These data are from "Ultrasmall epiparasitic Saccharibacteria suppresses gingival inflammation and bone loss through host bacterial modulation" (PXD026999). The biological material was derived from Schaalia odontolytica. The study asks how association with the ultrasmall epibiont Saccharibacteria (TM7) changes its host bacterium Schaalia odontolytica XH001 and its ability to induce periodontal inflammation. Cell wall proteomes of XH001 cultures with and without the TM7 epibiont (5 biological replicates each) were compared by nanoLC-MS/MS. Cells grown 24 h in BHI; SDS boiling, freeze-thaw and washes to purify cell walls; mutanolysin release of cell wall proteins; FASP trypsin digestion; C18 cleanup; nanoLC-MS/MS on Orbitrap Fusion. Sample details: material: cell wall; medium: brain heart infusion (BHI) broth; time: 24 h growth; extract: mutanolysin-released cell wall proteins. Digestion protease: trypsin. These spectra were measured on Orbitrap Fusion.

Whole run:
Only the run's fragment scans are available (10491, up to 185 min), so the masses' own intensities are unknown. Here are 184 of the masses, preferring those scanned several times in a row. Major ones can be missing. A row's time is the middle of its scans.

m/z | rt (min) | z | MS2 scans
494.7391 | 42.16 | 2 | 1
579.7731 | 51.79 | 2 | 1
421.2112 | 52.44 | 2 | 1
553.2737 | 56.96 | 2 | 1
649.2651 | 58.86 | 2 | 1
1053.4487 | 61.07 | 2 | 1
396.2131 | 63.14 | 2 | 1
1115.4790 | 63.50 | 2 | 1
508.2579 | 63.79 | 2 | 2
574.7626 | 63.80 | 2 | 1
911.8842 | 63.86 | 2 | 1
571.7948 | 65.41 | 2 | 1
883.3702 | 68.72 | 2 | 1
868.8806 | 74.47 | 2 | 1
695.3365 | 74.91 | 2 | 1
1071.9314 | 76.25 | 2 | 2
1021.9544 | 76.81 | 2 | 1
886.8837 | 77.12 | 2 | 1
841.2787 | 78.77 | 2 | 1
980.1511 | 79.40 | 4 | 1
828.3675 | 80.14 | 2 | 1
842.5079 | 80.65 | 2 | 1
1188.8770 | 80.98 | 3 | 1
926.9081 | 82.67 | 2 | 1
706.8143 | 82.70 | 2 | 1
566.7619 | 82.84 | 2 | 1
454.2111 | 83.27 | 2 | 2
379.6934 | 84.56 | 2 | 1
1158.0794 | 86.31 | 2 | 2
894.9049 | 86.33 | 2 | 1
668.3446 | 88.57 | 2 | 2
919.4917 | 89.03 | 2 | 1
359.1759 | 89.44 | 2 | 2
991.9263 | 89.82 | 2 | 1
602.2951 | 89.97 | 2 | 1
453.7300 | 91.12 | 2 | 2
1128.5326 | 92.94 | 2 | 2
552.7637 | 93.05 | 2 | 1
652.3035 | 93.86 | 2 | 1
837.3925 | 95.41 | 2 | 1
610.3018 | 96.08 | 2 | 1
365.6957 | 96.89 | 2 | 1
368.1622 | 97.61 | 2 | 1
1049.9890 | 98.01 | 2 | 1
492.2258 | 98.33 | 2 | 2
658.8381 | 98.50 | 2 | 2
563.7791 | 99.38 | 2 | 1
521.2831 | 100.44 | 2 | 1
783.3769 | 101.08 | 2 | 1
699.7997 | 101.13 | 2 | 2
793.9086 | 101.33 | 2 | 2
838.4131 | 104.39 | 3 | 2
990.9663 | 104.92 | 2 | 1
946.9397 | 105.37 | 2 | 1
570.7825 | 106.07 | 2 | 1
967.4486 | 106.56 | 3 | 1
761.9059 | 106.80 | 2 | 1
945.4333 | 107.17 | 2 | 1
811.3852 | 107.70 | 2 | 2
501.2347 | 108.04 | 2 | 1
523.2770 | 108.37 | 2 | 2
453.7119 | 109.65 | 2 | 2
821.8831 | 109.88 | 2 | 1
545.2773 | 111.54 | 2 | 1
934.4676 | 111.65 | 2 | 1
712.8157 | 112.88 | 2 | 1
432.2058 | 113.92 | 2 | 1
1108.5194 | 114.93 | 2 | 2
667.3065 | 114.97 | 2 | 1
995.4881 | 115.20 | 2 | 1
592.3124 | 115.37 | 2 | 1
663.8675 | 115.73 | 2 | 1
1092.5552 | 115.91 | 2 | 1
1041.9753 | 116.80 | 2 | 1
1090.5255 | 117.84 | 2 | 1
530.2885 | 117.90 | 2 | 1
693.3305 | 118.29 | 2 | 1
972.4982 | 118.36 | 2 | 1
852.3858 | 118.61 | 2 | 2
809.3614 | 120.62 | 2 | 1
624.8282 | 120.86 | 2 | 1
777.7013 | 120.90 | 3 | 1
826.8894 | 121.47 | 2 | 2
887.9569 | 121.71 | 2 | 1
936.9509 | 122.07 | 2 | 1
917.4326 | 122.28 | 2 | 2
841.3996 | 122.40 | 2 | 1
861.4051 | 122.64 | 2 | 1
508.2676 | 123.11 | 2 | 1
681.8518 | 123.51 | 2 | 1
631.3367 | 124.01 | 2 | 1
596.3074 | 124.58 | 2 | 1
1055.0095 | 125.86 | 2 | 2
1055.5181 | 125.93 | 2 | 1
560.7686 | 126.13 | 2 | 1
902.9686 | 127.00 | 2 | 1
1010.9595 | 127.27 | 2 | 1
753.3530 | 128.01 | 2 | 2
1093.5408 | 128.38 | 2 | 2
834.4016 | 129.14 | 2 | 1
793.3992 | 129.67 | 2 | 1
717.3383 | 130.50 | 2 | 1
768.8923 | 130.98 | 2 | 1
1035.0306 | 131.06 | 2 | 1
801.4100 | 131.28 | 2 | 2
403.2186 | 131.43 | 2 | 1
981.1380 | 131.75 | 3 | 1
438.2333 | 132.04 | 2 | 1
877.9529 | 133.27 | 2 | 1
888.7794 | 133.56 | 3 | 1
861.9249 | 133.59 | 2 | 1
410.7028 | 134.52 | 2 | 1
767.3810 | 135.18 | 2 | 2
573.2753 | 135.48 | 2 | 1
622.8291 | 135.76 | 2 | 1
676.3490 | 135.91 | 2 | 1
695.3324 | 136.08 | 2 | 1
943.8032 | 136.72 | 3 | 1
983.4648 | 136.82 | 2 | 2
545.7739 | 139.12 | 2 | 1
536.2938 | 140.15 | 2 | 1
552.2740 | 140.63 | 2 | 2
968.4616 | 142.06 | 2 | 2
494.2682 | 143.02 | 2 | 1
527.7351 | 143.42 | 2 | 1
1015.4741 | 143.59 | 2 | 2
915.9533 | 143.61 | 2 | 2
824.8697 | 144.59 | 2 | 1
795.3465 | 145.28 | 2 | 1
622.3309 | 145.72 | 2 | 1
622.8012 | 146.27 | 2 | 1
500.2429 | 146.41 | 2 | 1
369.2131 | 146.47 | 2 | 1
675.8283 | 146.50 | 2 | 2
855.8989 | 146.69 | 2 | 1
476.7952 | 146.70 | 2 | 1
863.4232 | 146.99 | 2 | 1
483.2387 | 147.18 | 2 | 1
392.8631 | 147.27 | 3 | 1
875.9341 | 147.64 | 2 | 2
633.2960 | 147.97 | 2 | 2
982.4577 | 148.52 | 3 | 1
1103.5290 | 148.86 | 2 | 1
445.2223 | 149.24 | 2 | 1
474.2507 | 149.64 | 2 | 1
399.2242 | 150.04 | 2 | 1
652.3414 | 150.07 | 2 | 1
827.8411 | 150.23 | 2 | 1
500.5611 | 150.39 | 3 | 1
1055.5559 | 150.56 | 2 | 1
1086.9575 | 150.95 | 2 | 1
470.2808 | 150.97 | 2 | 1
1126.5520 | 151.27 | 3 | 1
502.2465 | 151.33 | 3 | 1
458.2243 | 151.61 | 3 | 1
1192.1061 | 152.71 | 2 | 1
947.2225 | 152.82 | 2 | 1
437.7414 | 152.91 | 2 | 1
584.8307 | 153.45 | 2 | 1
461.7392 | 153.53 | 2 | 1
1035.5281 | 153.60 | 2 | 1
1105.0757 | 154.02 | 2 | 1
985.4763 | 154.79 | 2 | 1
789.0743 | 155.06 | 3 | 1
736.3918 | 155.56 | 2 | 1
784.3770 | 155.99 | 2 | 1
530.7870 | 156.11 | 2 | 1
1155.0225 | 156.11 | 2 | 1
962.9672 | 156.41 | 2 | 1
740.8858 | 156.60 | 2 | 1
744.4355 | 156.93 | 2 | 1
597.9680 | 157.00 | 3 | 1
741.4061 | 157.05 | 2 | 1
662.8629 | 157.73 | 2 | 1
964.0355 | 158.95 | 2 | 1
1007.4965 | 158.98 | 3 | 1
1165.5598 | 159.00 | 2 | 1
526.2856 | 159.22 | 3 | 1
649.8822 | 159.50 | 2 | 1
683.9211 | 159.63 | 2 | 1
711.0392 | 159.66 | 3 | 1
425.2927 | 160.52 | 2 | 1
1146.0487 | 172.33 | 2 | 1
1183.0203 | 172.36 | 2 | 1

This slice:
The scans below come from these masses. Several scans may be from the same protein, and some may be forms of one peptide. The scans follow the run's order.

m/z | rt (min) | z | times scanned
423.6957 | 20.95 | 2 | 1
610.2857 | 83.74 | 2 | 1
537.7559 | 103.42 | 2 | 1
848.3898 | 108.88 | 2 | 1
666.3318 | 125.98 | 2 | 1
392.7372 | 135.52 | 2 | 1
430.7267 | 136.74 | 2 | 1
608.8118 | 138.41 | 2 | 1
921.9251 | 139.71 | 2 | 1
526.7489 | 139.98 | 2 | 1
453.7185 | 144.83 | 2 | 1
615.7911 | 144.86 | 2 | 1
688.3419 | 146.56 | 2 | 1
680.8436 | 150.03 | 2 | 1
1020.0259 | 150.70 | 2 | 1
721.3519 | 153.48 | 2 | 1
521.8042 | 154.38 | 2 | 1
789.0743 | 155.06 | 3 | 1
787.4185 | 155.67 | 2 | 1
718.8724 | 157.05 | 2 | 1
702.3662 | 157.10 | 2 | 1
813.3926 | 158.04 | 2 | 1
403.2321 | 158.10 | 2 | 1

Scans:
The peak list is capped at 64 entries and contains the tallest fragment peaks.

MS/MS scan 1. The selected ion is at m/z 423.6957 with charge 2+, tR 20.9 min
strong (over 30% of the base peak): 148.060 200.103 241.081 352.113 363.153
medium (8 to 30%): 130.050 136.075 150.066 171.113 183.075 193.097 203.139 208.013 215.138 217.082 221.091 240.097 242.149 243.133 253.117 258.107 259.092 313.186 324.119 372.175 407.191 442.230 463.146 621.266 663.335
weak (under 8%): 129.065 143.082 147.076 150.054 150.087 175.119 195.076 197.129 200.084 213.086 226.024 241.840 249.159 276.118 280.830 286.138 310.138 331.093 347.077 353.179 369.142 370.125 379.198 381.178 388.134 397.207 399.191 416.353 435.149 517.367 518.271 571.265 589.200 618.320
Putative peptide: AQLEEQE (confidence 65%)
Protein: Probable transcriptional regulatory protein APY09_08270 (APY09_08270, A0A0V8RR19), if the peptide is right
Peak identities:
148.060 → y1
276.118 → y2
200.103 → b2
313.186 → b3
442.230 → b4
571.265 → b5
130.050 → y1-H2O
258.107 → y2-H2O
259.092 → y2-NH3
388.134 → y3-NH3
183.075 → b2-NH3
372.175 → internal LEE

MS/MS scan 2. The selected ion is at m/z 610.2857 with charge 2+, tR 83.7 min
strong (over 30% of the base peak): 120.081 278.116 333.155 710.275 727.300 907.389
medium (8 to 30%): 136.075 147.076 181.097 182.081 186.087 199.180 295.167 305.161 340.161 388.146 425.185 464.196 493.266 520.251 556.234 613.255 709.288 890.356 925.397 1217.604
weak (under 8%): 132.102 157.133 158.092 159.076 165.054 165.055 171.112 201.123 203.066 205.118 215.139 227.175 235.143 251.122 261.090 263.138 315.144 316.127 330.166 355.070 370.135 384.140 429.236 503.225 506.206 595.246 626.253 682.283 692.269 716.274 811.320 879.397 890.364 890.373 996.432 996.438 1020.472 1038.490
Putative peptide: TGGGDPAGNPTLY (confidence 99%)
Protein: Probable transcriptional regulatory protein APY09_08270 (APY09_08270, A0A0V8RR19)
Peak identities:
182.081 → y1
295.167 → y2
493.266 → y4
159.076 → b2
388.146 → b5
556.234 → b7
613.255 → b8
727.300 → b9
925.397 → b11
1038.490 → b12
370.135 → b5-H2O
595.246 → b8-H2O
709.288 → b9-H2O
710.275 → b9-NH3
907.389 → b11-H2O
1020.472 → b12-H2O
215.139 → internal TL
340.161 → internal PAGN
136.075 → imm. Y

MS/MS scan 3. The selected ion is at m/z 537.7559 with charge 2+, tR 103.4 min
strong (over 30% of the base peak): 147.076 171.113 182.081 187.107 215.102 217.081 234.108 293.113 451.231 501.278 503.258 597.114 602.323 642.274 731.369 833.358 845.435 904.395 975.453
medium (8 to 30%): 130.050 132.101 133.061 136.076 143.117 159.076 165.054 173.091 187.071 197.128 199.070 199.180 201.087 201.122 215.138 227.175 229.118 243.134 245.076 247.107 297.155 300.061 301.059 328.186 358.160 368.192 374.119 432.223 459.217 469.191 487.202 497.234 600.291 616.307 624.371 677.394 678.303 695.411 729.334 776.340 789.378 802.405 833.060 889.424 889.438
Putative peptide: VAAGC[Carbamidomethyl]DPASAR (confidence 99%)
Protein: Aspartyl/glutamyl-tRNA(Asn/Gln) amidotransferase subunit B (gatB, A0A0V8RQC7)
Peak identities:
501.278 → y5
616.307 → y6
776.340 → y7
833.358 → y8
904.395 → y9
171.113 → b2
143.117 → a2

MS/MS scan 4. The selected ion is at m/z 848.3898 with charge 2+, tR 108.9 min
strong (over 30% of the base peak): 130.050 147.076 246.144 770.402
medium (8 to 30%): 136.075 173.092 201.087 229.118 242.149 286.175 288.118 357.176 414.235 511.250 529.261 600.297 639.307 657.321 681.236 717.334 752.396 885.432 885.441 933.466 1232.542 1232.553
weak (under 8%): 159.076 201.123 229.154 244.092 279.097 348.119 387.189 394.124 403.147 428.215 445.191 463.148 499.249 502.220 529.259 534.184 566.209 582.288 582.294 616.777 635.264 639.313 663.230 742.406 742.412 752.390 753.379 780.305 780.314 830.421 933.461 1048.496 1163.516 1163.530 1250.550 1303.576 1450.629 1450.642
Putative peptide: TALQDAGIDYDSAEVQ (confidence 99%)
Protein: Probable transcriptional regulatory protein APY09_08270 (APY09_08270, A0A0V8RR19)
Peak identities:
147.076 → y1
246.144 → y2
173.092 → b2
286.175 → b3
414.235 → b4
529.261 → b5
600.297 → b6
657.321 → b7
770.402 → b8
885.432 → b9
1048.496 → b10
1163.516 → b11
1250.550 → b12
1450.629 → b14
130.050 → y1-NH3
229.118 → y2-NH3
357.176 → y3-H2O
428.215 → y4-H2O
511.250 → b5-H2O
582.288 → b6-H2O
639.313 → b7-H2O
752.396 → b8-H2O
753.379 → b8-NH3
1232.542 → b12-H2O
1303.576 → b13-H2O
742.406 → a8
159.076 → internal SA
201.087 → internal AE
242.149 → internal LQ
244.092 → internal QD
279.097 → internal DY
288.118 → internal SAE
387.189 → internal SAEV
394.124 → internal DYD
403.147 → internal DSAE
136.075 → imm. Y

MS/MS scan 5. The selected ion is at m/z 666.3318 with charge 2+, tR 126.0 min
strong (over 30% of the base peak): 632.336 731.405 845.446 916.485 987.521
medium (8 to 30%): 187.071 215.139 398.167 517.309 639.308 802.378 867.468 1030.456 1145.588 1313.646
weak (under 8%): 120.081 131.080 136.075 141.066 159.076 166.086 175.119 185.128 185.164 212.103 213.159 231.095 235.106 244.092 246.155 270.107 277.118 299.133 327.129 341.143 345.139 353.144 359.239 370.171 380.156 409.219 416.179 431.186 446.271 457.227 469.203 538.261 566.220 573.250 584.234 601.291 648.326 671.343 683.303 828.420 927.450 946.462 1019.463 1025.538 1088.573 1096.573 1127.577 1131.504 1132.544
Putative peptide: GEGTAANVDASIAR (confidence 99%)
Protein: Penicillin-binding protein (APY09_02750, A0A0V8RZA3)
Peak identities:
175.119 → y1
246.155 → y2
359.239 → y3
446.271 → y4
517.309 → y5
632.336 → y6
731.405 → y7
845.446 → y8
916.485 → y9
987.521 → y10
1088.573 → y11
1145.588 → y12
187.071 → b2
244.092 → b3
345.139 → b4
416.179 → b5
828.420 → y8-NH3
1127.577 → y12-H2O
327.129 → b4-H2O
398.167 → b5-H2O
469.203 → b6-H2O
584.234 → b7-NH3
683.303 → b8-NH3
159.076 → a2
185.128 → internal IA

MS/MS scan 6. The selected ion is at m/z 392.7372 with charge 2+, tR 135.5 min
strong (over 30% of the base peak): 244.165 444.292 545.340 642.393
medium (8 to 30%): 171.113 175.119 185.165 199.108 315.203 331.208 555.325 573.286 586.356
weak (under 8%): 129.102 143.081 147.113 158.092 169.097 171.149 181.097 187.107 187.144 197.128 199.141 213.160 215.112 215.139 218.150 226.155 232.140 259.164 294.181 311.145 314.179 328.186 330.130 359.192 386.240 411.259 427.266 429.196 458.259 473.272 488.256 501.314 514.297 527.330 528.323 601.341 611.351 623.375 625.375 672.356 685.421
Putative peptide: AAPTIVGR (confidence 80%); alternatively AAPTLVGR (confidence 20%)
Protein: L-lactate dehydrogenase (ldh, A0A0V8RRR7)
Peak identities (top candidate):
175.119 → y1
232.140 → y2
331.208 → y3
444.292 → y4
545.340 → y5
642.393 → y6
143.081 → b2
158.092 → y1-NH3
215.112 → y2-NH3
314.179 → y3-NH3
427.266 → y4-NH3
527.330 → y5-H2O
169.097 → internal AP
171.113 → internal PT-CO
181.097 → internal PT-H2O
185.165 → internal IV-CO
187.144 → internal TI-CO
197.128 → internal TI-H2O
199.108 → internal PT
213.160 → internal IV
215.139 → internal TI
411.259 → internal PTIV

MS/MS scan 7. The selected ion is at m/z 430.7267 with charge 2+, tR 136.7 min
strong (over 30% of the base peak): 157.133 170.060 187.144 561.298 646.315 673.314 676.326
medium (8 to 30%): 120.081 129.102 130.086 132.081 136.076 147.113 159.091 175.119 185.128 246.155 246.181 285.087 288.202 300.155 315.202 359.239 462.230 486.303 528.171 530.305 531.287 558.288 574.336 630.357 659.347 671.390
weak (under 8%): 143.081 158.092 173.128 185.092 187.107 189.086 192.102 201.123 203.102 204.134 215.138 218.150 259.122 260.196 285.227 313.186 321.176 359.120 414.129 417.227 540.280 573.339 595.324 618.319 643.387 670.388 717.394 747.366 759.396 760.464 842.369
Putative peptide: ALDVSEAR (confidence 95%)
Protein: Aspartyl/glutamyl-tRNA(Asn/Gln) amidotransferase subunit B (gatB, A0A0V8RQC7)
Peak identities:
175.119 → y1
246.155 → y2
462.230 → y4
561.298 → y5
676.326 → y6
185.128 → b2
300.155 → b3
158.092 → y1-NH3
157.133 → a2

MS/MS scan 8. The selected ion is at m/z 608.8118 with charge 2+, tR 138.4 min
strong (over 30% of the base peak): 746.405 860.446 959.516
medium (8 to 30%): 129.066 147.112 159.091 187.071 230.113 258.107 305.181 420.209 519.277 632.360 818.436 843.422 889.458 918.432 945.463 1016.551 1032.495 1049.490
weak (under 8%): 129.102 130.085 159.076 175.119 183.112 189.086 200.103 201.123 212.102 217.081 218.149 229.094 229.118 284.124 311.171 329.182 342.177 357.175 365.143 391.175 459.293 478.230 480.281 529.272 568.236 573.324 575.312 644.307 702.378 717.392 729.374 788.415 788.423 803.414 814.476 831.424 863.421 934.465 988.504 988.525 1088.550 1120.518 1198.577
Putative peptide: AGEVNNLVDSAK (confidence 99%)
Protein: WXG100 family type VII secretion target (APY09_04285, A0A0V8RZR4)
Peak identities:
147.112 → y1
218.149 → y2
305.181 → y3
420.209 → y4
519.277 → y5
632.360 → y6
746.405 → y7
860.446 → y8
959.516 → y9
1088.550 → y10
129.066 → b2
258.107 → b3
357.175 → b4
129.102 → y1-H2O
130.085 → y1-NH3
201.123 → y2-NH3
729.374 → y7-NH3
843.422 → y8-NH3
568.236 → b6-NH3
230.113 → a3
329.182 → a4
159.076 → internal SA
187.071 → internal GE
229.094 → internal NN
229.118 → internal EV
342.177 → internal NNL

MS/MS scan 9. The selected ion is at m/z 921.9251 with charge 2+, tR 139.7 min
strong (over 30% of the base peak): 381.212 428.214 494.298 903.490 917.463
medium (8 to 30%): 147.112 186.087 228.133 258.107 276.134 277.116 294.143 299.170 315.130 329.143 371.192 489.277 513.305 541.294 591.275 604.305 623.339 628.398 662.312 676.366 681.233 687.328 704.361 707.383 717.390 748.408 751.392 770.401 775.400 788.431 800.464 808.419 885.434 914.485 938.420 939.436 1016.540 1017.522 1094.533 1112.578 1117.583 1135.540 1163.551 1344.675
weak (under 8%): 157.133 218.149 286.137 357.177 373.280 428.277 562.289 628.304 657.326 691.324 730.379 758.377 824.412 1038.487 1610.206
Relative to scan 4, this peptide measures about 147.07 Da heavier. Recurring here: scan 4's b7, b8 and b9. Shifted by that mass: that scan's y1 to 294.143 (y2 here).
Putative peptide: TALQDAGIDYDSAEVQF (confidence 85%)
Protein: Probable transcriptional regulatory protein APY09_08270 (APY09_08270, A0A0V8RR19)
Peak identities:
294.143 → y2
657.326 → b7
770.401 → b8
885.434 → b9
276.134 → y2-H2O
277.116 → y2-NH3
662.312 → y6-H2O

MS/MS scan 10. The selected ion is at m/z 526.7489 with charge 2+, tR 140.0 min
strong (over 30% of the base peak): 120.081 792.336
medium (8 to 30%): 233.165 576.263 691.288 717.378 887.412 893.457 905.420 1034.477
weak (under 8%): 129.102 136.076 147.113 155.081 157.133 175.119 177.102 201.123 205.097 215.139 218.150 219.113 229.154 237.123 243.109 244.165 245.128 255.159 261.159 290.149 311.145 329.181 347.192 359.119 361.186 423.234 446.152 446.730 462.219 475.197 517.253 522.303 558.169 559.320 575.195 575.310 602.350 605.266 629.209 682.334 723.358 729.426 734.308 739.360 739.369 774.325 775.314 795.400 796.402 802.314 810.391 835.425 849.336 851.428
Putative peptide: FLTDNDEAK (confidence 99%)
Protein: DUF5926 domain-containing protein (APY09_02305, A0A0V8RYX6)
Peak identities:
147.113 → y1
218.150 → y2
347.192 → y3
462.219 → y4
576.263 → y5
691.288 → y6
792.336 → y7
905.420 → y8
261.159 → b2
129.102 → y1-H2O
201.123 → y2-NH3
329.181 → y3-H2O
774.325 → y7-H2O
775.314 → y7-NH3
887.412 → y8-H2O
233.165 → a2
215.139 → internal LT
359.119 → internal NDE
446.152 → internal TDND
120.081 → imm. F

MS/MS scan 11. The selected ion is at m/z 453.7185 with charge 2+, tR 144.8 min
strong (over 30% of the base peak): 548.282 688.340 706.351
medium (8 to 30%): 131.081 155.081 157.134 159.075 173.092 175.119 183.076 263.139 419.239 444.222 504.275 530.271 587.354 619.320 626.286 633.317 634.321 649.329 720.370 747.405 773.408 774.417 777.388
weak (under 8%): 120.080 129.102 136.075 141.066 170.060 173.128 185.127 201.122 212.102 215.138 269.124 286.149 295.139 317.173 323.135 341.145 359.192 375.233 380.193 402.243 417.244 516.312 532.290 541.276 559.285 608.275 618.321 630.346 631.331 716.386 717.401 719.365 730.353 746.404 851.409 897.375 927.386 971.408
Putative peptide: EAGTERPF (confidence 99%)
Protein: peptide-methionine (R)-S-oxide reductase (APY09_01755, A0A0V8RYG3)
Peak identities:
263.139 → y2
419.239 → y3
548.282 → y4
649.329 → y5
706.351 → y6
777.388 → y7
530.271 → y4-H2O
688.340 → y6-H2O
380.193 → y7-H2O^2
183.076 → b2-H2O
341.145 → b4-H2O
626.286 → b6-H2O
173.092 → a2
131.081 → internal GT-CO
141.066 → internal GT-H2O
159.075 → internal GT
286.149 → internal ER
444.222 → internal GTER
120.080 → imm. F

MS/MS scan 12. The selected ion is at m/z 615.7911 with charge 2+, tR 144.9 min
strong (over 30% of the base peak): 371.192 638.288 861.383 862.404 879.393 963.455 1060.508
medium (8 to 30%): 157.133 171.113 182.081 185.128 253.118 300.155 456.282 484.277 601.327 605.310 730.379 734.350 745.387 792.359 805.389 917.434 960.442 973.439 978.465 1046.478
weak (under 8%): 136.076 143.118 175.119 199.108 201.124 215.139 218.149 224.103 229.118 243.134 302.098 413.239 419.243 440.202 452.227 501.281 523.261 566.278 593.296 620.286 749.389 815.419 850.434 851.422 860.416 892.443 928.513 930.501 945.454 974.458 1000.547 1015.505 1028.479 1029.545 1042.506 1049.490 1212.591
Putative peptide: HGGSLADPGSVAY (confidence 99%)
Protein: Probable transcriptional regulatory protein APY09_08270 (APY09_08270, A0A0V8RR19)
Peak identities:
182.081 → y1
253.118 → y2
593.296 → y6
892.443 → y9
452.227 → b5
523.261 → b6
638.288 → b7
792.359 → b9
879.393 → b10
440.202 → b10^2
978.465 → b11
1049.490 → b12
620.286 → b7-H2O
861.383 → b10-H2O
960.442 → b11-H2O
300.155 → internal LAD
136.076 → imm. Y

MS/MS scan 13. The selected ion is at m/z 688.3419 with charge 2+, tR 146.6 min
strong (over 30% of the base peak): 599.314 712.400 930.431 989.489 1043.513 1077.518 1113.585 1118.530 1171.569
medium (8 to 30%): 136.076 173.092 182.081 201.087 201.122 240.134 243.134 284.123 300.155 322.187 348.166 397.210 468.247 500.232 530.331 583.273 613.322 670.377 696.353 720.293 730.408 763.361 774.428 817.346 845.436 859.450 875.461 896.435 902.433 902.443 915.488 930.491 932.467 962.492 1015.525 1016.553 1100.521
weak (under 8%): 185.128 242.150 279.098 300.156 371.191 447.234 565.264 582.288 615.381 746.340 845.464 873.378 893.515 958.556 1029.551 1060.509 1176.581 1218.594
Putative peptide: GSIEGSDDVEIVR (confidence 99%)
Protein: L-lactate dehydrogenase (ldh, A0A0V8RRR7)
Peak identities:
615.381 → y5
730.408 → y6
845.436 → y7
932.467 → y8
989.489 → y9
1118.530 → y10
712.400 → y6-H2O
1100.521 → y10-H2O
240.134 → b3-H2O
300.155 → internal IEG

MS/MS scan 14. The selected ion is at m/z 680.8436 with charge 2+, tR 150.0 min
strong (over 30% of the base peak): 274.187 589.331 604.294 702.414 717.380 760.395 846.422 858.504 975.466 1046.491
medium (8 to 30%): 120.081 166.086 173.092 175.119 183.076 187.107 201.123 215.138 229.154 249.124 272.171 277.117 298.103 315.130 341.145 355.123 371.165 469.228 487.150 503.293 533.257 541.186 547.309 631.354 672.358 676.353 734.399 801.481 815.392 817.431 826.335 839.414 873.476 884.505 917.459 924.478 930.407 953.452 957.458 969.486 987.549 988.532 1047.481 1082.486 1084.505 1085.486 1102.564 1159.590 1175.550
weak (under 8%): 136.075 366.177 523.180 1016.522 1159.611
Putative peptide: EAGDEGVISIDVR as its M+1 isotope (confidence 99%)
Protein: DUF5926 domain-containing protein (APY09_02305, A0A0V8RYX6)
Peak identities:
175.119 → y1
274.187 → y2
589.331 → y5
702.414 → y6
801.481 → y7
858.504 → y8
987.549 → y9
1102.564 → y10
1159.590 → y11
183.076 → b2-H2O
355.123 → b4-H2O
541.186 → b6-H2O
953.452 → b10-H2O
173.092 → a2

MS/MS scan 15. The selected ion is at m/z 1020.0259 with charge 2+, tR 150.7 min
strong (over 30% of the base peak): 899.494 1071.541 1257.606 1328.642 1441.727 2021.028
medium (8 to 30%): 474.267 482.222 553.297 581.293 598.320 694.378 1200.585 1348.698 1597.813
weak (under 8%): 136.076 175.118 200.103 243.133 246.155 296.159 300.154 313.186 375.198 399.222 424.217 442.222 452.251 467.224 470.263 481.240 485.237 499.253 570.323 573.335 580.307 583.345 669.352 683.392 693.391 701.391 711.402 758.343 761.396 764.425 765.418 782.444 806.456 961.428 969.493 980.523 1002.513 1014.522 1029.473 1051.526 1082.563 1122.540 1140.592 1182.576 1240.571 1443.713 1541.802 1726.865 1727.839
Putative peptide: QALEGVLAGEGDPTQVVEAR (confidence 99%)
Protein: Aspartyl/glutamyl-tRNA(Asn/Gln) amidotransferase subunit B (gatB, A0A0V8RQC7)
Peak identities:
175.118 → y1
246.155 → y2
375.198 → y3
474.267 → y4
573.335 → y5
701.391 → y6
899.494 → y8
1014.522 → y9
1071.541 → y10
1200.585 → y11
1257.606 → y12
1328.642 → y13
1441.727 → y14
1597.813 → y16
1726.865 → y17
200.103 → b2
313.186 → b3
499.253 → b5
598.320 → b6
711.402 → b7
782.444 → b8
1182.576 → y11-H2O
1240.571 → y12-NH3
296.159 → b3-NH3
424.217 → b4-H2O
481.240 → b5-H2O
482.222 → b5-NH3
580.307 → b6-H2O
581.293 → b6-NH3
693.391 → b7-H2O
694.378 → b7-NH3
764.425 → b8-H2O
765.418 → b8-NH3
1122.540 → b12-H2O
570.323 → a6
243.133 → internal LE
300.154 → internal LEG
399.222 → internal LEGV

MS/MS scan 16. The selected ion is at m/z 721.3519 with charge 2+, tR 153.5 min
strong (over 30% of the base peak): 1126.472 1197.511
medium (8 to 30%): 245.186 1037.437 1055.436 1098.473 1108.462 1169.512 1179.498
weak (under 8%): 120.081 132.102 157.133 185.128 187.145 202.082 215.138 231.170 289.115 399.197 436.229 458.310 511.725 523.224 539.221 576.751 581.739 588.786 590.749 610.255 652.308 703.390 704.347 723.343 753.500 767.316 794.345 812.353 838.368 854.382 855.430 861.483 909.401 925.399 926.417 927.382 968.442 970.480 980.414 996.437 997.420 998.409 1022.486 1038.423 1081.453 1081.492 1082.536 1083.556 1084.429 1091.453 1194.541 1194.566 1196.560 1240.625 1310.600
Putative peptide: SNSADLSHDAGAALL (confidence 99%)
Protein: DUF5926 domain-containing protein (APY09_02305, A0A0V8RYX6)
Peak identities:
132.102 → y1
245.186 → y2
1082.536 → y11
1240.625 → y13
202.082 → b2
289.115 → b3
812.353 → b8
927.382 → b9
998.409 → b10
1055.436 → b11
1126.472 → b12
1197.511 → b13
1310.600 → b14
794.345 → b8-H2O
980.414 → b10-H2O
1037.437 → b11-H2O
1038.423 → b11-NH3
1108.462 → b12-H2O
1179.498 → b13-H2O
590.749 → b13-NH3^2
1098.473 → a12
1169.512 → a13
157.133 → internal AL-CO
185.128 → internal AL

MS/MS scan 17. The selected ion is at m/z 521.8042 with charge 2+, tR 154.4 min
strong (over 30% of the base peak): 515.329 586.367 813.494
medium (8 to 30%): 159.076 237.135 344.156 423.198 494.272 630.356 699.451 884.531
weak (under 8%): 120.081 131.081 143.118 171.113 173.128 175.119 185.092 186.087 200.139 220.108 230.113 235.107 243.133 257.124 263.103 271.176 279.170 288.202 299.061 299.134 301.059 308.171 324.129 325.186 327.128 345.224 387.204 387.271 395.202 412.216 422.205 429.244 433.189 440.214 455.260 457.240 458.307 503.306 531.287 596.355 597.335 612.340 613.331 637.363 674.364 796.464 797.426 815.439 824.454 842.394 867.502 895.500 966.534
Putative peptide: SAANIAGAVLR (confidence 99%)
Protein: L-lactate dehydrogenase (ldh, A0A0V8RRR7)
Peak identities:
175.119 → y1
288.202 → y2
387.271 → y3
458.307 → y4
515.329 → y5
586.367 → y6
699.451 → y7
813.494 → y8
884.531 → y9
159.076 → b2
230.113 → b3
344.156 → b4
457.240 → b5
271.176 → y2-NH3
796.464 → y8-NH3
867.502 → y9-NH3
327.128 → b4-NH3
440.214 → b5-NH3
131.081 → a2
429.244 → a5
143.118 → internal AV-CO
171.113 → internal AV
186.087 → internal AN
257.124 → internal AAN

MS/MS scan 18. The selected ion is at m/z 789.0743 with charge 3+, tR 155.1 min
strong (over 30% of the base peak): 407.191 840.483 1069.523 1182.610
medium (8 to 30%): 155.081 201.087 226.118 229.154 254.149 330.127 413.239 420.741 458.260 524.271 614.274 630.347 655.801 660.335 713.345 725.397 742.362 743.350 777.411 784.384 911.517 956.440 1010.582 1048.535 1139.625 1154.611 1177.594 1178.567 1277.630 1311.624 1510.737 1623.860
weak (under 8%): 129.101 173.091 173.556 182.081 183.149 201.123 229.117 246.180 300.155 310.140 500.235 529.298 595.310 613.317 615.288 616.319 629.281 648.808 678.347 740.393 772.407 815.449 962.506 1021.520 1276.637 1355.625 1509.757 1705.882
Putative peptide: ALEQNRDEIIPTEPVPGVPGAY (confidence 90%)
Protein: DUF5926 domain-containing protein (APY09_02305, A0A0V8RYX6)
Peak identities:
182.081 → y1
310.140 → y3
407.191 → y4
660.335 → y7
962.506 → y18^2
956.440 → b8
1069.523 → b9
1182.610 → b10
1509.757 → b13
1705.882 → b15
1048.535 → b20-NH3^2
1154.611 → a10
226.118 → internal PGA
254.149 → internal VPG
524.271 → internal PTEPV

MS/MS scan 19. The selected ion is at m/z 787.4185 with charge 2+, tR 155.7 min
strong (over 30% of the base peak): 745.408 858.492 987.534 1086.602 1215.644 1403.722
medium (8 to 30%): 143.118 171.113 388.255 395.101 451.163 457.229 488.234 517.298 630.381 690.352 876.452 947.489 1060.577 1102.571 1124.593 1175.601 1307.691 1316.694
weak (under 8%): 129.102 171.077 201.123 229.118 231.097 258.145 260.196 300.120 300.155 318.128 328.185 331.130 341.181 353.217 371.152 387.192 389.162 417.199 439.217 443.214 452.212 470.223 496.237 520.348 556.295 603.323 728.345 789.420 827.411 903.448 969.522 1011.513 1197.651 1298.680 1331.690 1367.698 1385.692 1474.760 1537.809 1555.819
Putative peptide: VASTEVELDLEGALK (confidence 99%)
Protein: Probable transcriptional regulatory protein APY09_08270 (APY09_08270, A0A0V8RR19)
Peak identities:
260.196 → y2
388.255 → y4
517.298 → y5
630.381 → y6
745.408 → y7
858.492 → y8
987.534 → y9
1086.602 → y10
1215.644 → y11
1316.694 → y12
1403.722 → y13
1474.760 → y14
171.113 → b2
258.145 → b3
488.234 → b5
129.102 → y1-H2O
969.522 → y9-H2O
1298.680 → y12-H2O
341.181 → b4-H2O
470.223 → b5-H2O
143.118 → a2
201.123 → internal EV-CO
229.118 → internal EV
231.097 → internal TE
300.120 → internal STE-H2O
300.155 → internal LEG
318.128 → internal STE
417.199 → internal STEV
457.229 → internal VELD

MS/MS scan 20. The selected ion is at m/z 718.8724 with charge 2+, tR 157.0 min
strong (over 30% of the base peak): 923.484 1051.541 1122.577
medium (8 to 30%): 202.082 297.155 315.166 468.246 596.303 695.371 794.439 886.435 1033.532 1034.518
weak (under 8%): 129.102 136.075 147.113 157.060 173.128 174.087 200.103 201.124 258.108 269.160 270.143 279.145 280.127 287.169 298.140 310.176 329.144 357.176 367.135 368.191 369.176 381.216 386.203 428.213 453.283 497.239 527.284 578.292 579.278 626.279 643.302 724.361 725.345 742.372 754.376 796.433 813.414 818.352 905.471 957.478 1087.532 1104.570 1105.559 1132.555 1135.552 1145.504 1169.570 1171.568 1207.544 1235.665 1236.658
Putative peptide: NSIAQEVVQSAYK (confidence 99%)
Protein: L-lactate dehydrogenase (ldh, A0A0V8RRR7)
Peak identities:
147.113 → y1
310.176 → y2
381.216 → y3
468.246 → y4
596.303 → y5
695.371 → y6
794.439 → y7
923.484 → y8
1051.541 → y9
1122.577 → y10
1235.665 → y11
202.082 → b2
315.166 → b3
386.203 → b4
643.302 → b6
742.372 → b7
129.102 → y1-H2O
578.292 → y5-H2O
579.278 → y5-NH3
905.471 → y8-H2O
1033.532 → y9-H2O
1034.518 → y9-NH3
1104.570 → y10-H2O
1105.559 → y10-NH3
297.155 → b3-H2O
298.140 → b3-NH3
368.191 → b4-H2O
369.176 → b4-NH3
497.239 → b5-NH3
626.279 → b6-NH3
724.361 → b7-H2O
725.345 → b7-NH3
174.087 → a2
287.169 → a3
173.128 → internal SI-CO
200.103 → internal AQ
201.124 → internal SI
258.108 → internal QE
329.144 → internal AQE
357.176 → internal QEV
428.213 → internal AQEV
136.075 → imm. Y
1236.658 → y11 isotope

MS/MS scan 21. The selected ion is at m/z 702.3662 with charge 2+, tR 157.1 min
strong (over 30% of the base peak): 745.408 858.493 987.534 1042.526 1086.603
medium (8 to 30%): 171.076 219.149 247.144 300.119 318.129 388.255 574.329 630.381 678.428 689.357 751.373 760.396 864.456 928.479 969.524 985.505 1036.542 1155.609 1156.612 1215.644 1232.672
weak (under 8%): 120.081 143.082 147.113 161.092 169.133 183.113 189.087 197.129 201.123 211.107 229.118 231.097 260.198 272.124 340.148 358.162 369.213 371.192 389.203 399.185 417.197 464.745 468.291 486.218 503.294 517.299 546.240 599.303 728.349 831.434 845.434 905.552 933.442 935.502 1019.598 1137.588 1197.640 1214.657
Relative to scan 19, the neutral mass is about 170.10 Da lighter. Shared peaks include scan 19's y4, y5, y6, y7, y8, y9, y10 and y11. Shifted by that mass: that scan's b5 to 318.129 (b3 here).
Putative peptide: STEVELDLEGALK (confidence 99%)
Protein: Probable transcriptional regulatory protein APY09_08270 (APY09_08270, A0A0V8RR19)
Peak identities:
147.113 → y1
260.198 → y2
388.255 → y4
517.299 → y5
630.381 → y6
745.408 → y7
858.493 → y8
987.534 → y9
1086.603 → y10
1215.644 → y11
189.087 → b2
318.129 → b3
417.197 → b4
546.240 → b5
969.524 → y9-H2O
1197.640 → y11-H2O
171.076 → b2-H2O
300.119 → b3-H2O
399.185 → b4-H2O
161.092 → a2
389.203 → a4
201.123 → internal EV-CO
211.107 → internal EV-H2O
229.118 → internal EV
231.097 → internal TE
340.148 → internal EVE-H2O
358.162 → internal EVE
371.192 → internal LEGA

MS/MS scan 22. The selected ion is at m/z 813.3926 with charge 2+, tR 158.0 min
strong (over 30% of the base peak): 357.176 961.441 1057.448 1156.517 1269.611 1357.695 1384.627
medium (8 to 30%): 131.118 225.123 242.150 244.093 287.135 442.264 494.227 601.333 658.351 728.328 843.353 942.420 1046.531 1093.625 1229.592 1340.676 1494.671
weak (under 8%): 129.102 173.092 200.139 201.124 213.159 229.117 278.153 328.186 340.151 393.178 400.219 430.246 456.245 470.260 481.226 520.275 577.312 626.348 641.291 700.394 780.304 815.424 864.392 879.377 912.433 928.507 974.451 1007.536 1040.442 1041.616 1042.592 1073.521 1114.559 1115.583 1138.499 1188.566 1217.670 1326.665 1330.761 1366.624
Putative peptide: LQDIVDVDSFTDMK (confidence 99%)
Protein: DUF5926 domain-containing protein (APY09_02305, A0A0V8RYX6)
Peak identities:
278.153 → y2
393.178 → y3
494.227 → y4
641.291 → y5
728.328 → y6
843.353 → y7
942.420 → y8
1057.448 → y9
1156.517 → y10
1269.611 → y11
1384.627 → y12
242.150 → b2
357.176 → b3
470.260 → b4
129.102 → y1-H2O
1138.499 → y10-H2O
1366.624 → y12-H2O
1494.671 → y13-H2O
225.123 → b2-NH3
340.151 → b3-NH3
442.264 → a4
201.124 → internal DI-CO
213.159 → internal IV
229.117 → internal DI
244.093 → internal QD
328.186 → internal DIV
456.245 → internal QDIV

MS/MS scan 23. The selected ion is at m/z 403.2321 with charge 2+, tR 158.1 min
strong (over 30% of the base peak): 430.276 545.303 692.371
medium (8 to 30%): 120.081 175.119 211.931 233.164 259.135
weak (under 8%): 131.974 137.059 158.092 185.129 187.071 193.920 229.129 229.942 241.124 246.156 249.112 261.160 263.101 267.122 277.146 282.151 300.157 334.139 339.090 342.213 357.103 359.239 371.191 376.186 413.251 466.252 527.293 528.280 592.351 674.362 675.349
Putative peptide: LFDALAR (confidence 99%)
Protein: DUF5926 domain-containing protein (APY09_02305, A0A0V8RYX6)
Peak identities:
175.119 → y1
246.156 → y2
359.239 → y3
430.276 → y4
545.303 → y5
692.371 → y6
261.160 → b2
376.186 → b3
158.092 → y1-NH3
229.129 → y2-NH3
342.213 → y3-NH3
413.251 → y4-NH3
527.293 → y5-H2O
528.280 → y5-NH3
674.362 → y6-H2O
675.349 → y6-NH3
233.164 → a2
185.129 → internal AL
187.071 → internal DA
263.101 → internal FD
300.157 → internal DAL
334.139 → internal FDA
371.191 → internal DALA
120.081 → imm. F

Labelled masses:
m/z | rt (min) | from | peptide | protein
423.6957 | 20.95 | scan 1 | AQLEEQE (uncertain) | Probable transcriptional regulatory protein APY09_08270 (A0A0V8RR19), if the peptide is right
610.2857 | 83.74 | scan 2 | TGGGDPAGNPTLY | Probable transcriptional regulatory protein APY09_08270 (A0A0V8RR19)
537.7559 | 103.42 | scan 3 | VAAGC[Carbamidomethyl]DPASAR | gatB
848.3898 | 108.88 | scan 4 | TALQDAGIDYDSAEVQ | Probable transcriptional regulatory protein APY09_08270 (A0A0V8RR19)
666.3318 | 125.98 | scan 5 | GEGTAANVDASIAR | Penicillin-binding protein (A0A0V8RZA3)
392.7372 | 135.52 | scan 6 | AAPTIVGR (I or L uncertain) | ldh
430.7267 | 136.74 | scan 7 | ALDVSEAR | gatB
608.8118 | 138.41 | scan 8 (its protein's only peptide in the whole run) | AGEVNNLVDSAK | WXG100 family type VII secretion target (A0A0V8RZR4) (rests on one peptide)
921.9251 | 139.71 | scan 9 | TALQDAGIDYDSAEVQF | Probable transcriptional regulatory protein APY09_08270 (A0A0V8RR19)
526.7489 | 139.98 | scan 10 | FLTDNDEAK | DUF5926 domain-containing protein (A0A0V8RYX6)
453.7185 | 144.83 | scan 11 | EAGTERPF | peptide-methionine (R)-S-oxide reductase (A0A0V8RYG3)
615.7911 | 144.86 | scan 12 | HGGSLADPGSVAY | Probable transcriptional regulatory protein APY09_08270 (A0A0V8RR19)
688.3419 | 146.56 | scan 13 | GSIEGSDDVEIVR | ldh
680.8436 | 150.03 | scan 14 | EAGDEGVISIDVR as its M+1 isotope | DUF5926 domain-containing protein (A0A0V8RYX6)
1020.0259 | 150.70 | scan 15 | QALEGVLAGEGDPTQVVEAR | gatB
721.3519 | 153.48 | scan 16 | SNSADLSHDAGAALL | DUF5926 domain-containing protein (A0A0V8RYX6)
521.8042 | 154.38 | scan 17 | SAANIAGAVLR | ldh
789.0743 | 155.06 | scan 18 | ALEQNRDEIIPTEPVPGVPGAY | DUF5926 domain-containing protein (A0A0V8RYX6)
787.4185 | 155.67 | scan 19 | VASTEVELDLEGALK | Probable transcriptional regulatory protein APY09_08270 (A0A0V8RR19)
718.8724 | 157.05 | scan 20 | NSIAQEVVQSAYK | ldh
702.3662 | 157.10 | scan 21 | STEVELDLEGALK | Probable transcriptional regulatory protein APY09_08270 (A0A0V8RR19)
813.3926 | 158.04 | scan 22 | LQDIVDVDSFTDMK | DUF5926 domain-containing protein (A0A0V8RYX6)
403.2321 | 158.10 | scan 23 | LFDALAR | DUF5926 domain-containing protein (A0A0V8RYX6)

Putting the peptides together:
- Scans 2, 4, 9, 12, 19 and 21: 6 peptides of Probable transcriptional regulatory protein APY09_08270 (APY09_08270, A0A0V8RR19). These scans cover residues 38-50, 121-133 and 187-218 of its 253 residues. Scan 1 may belong here too.
- Scans 3, 7 and 15: 3 peptides of Aspartyl/glutamyl-tRNA(Asn/Gln) amidotransferase subunit B (gatB, A0A0V8RQC7). These scans cover residues 201-208, 355-365 and 412-431 of its 498 residues.
- Scans 6, 13, 17 and 20: 4 peptides of L-lactate dehydrogenase (ldh, A0A0V8RRR7). These scans cover residues 72-84, 226-238, 253-263 and 287-294 of its 329 residues.
- Scans 10, 14, 16, 18, 22 and 23: 6 peptides of DUF5926 domain-containing protein (APY09_02305, A0A0V8RYX6). These scans cover residues 92-106, 113-125, 131-144, 166-187 and 198-213 of its 293 residues.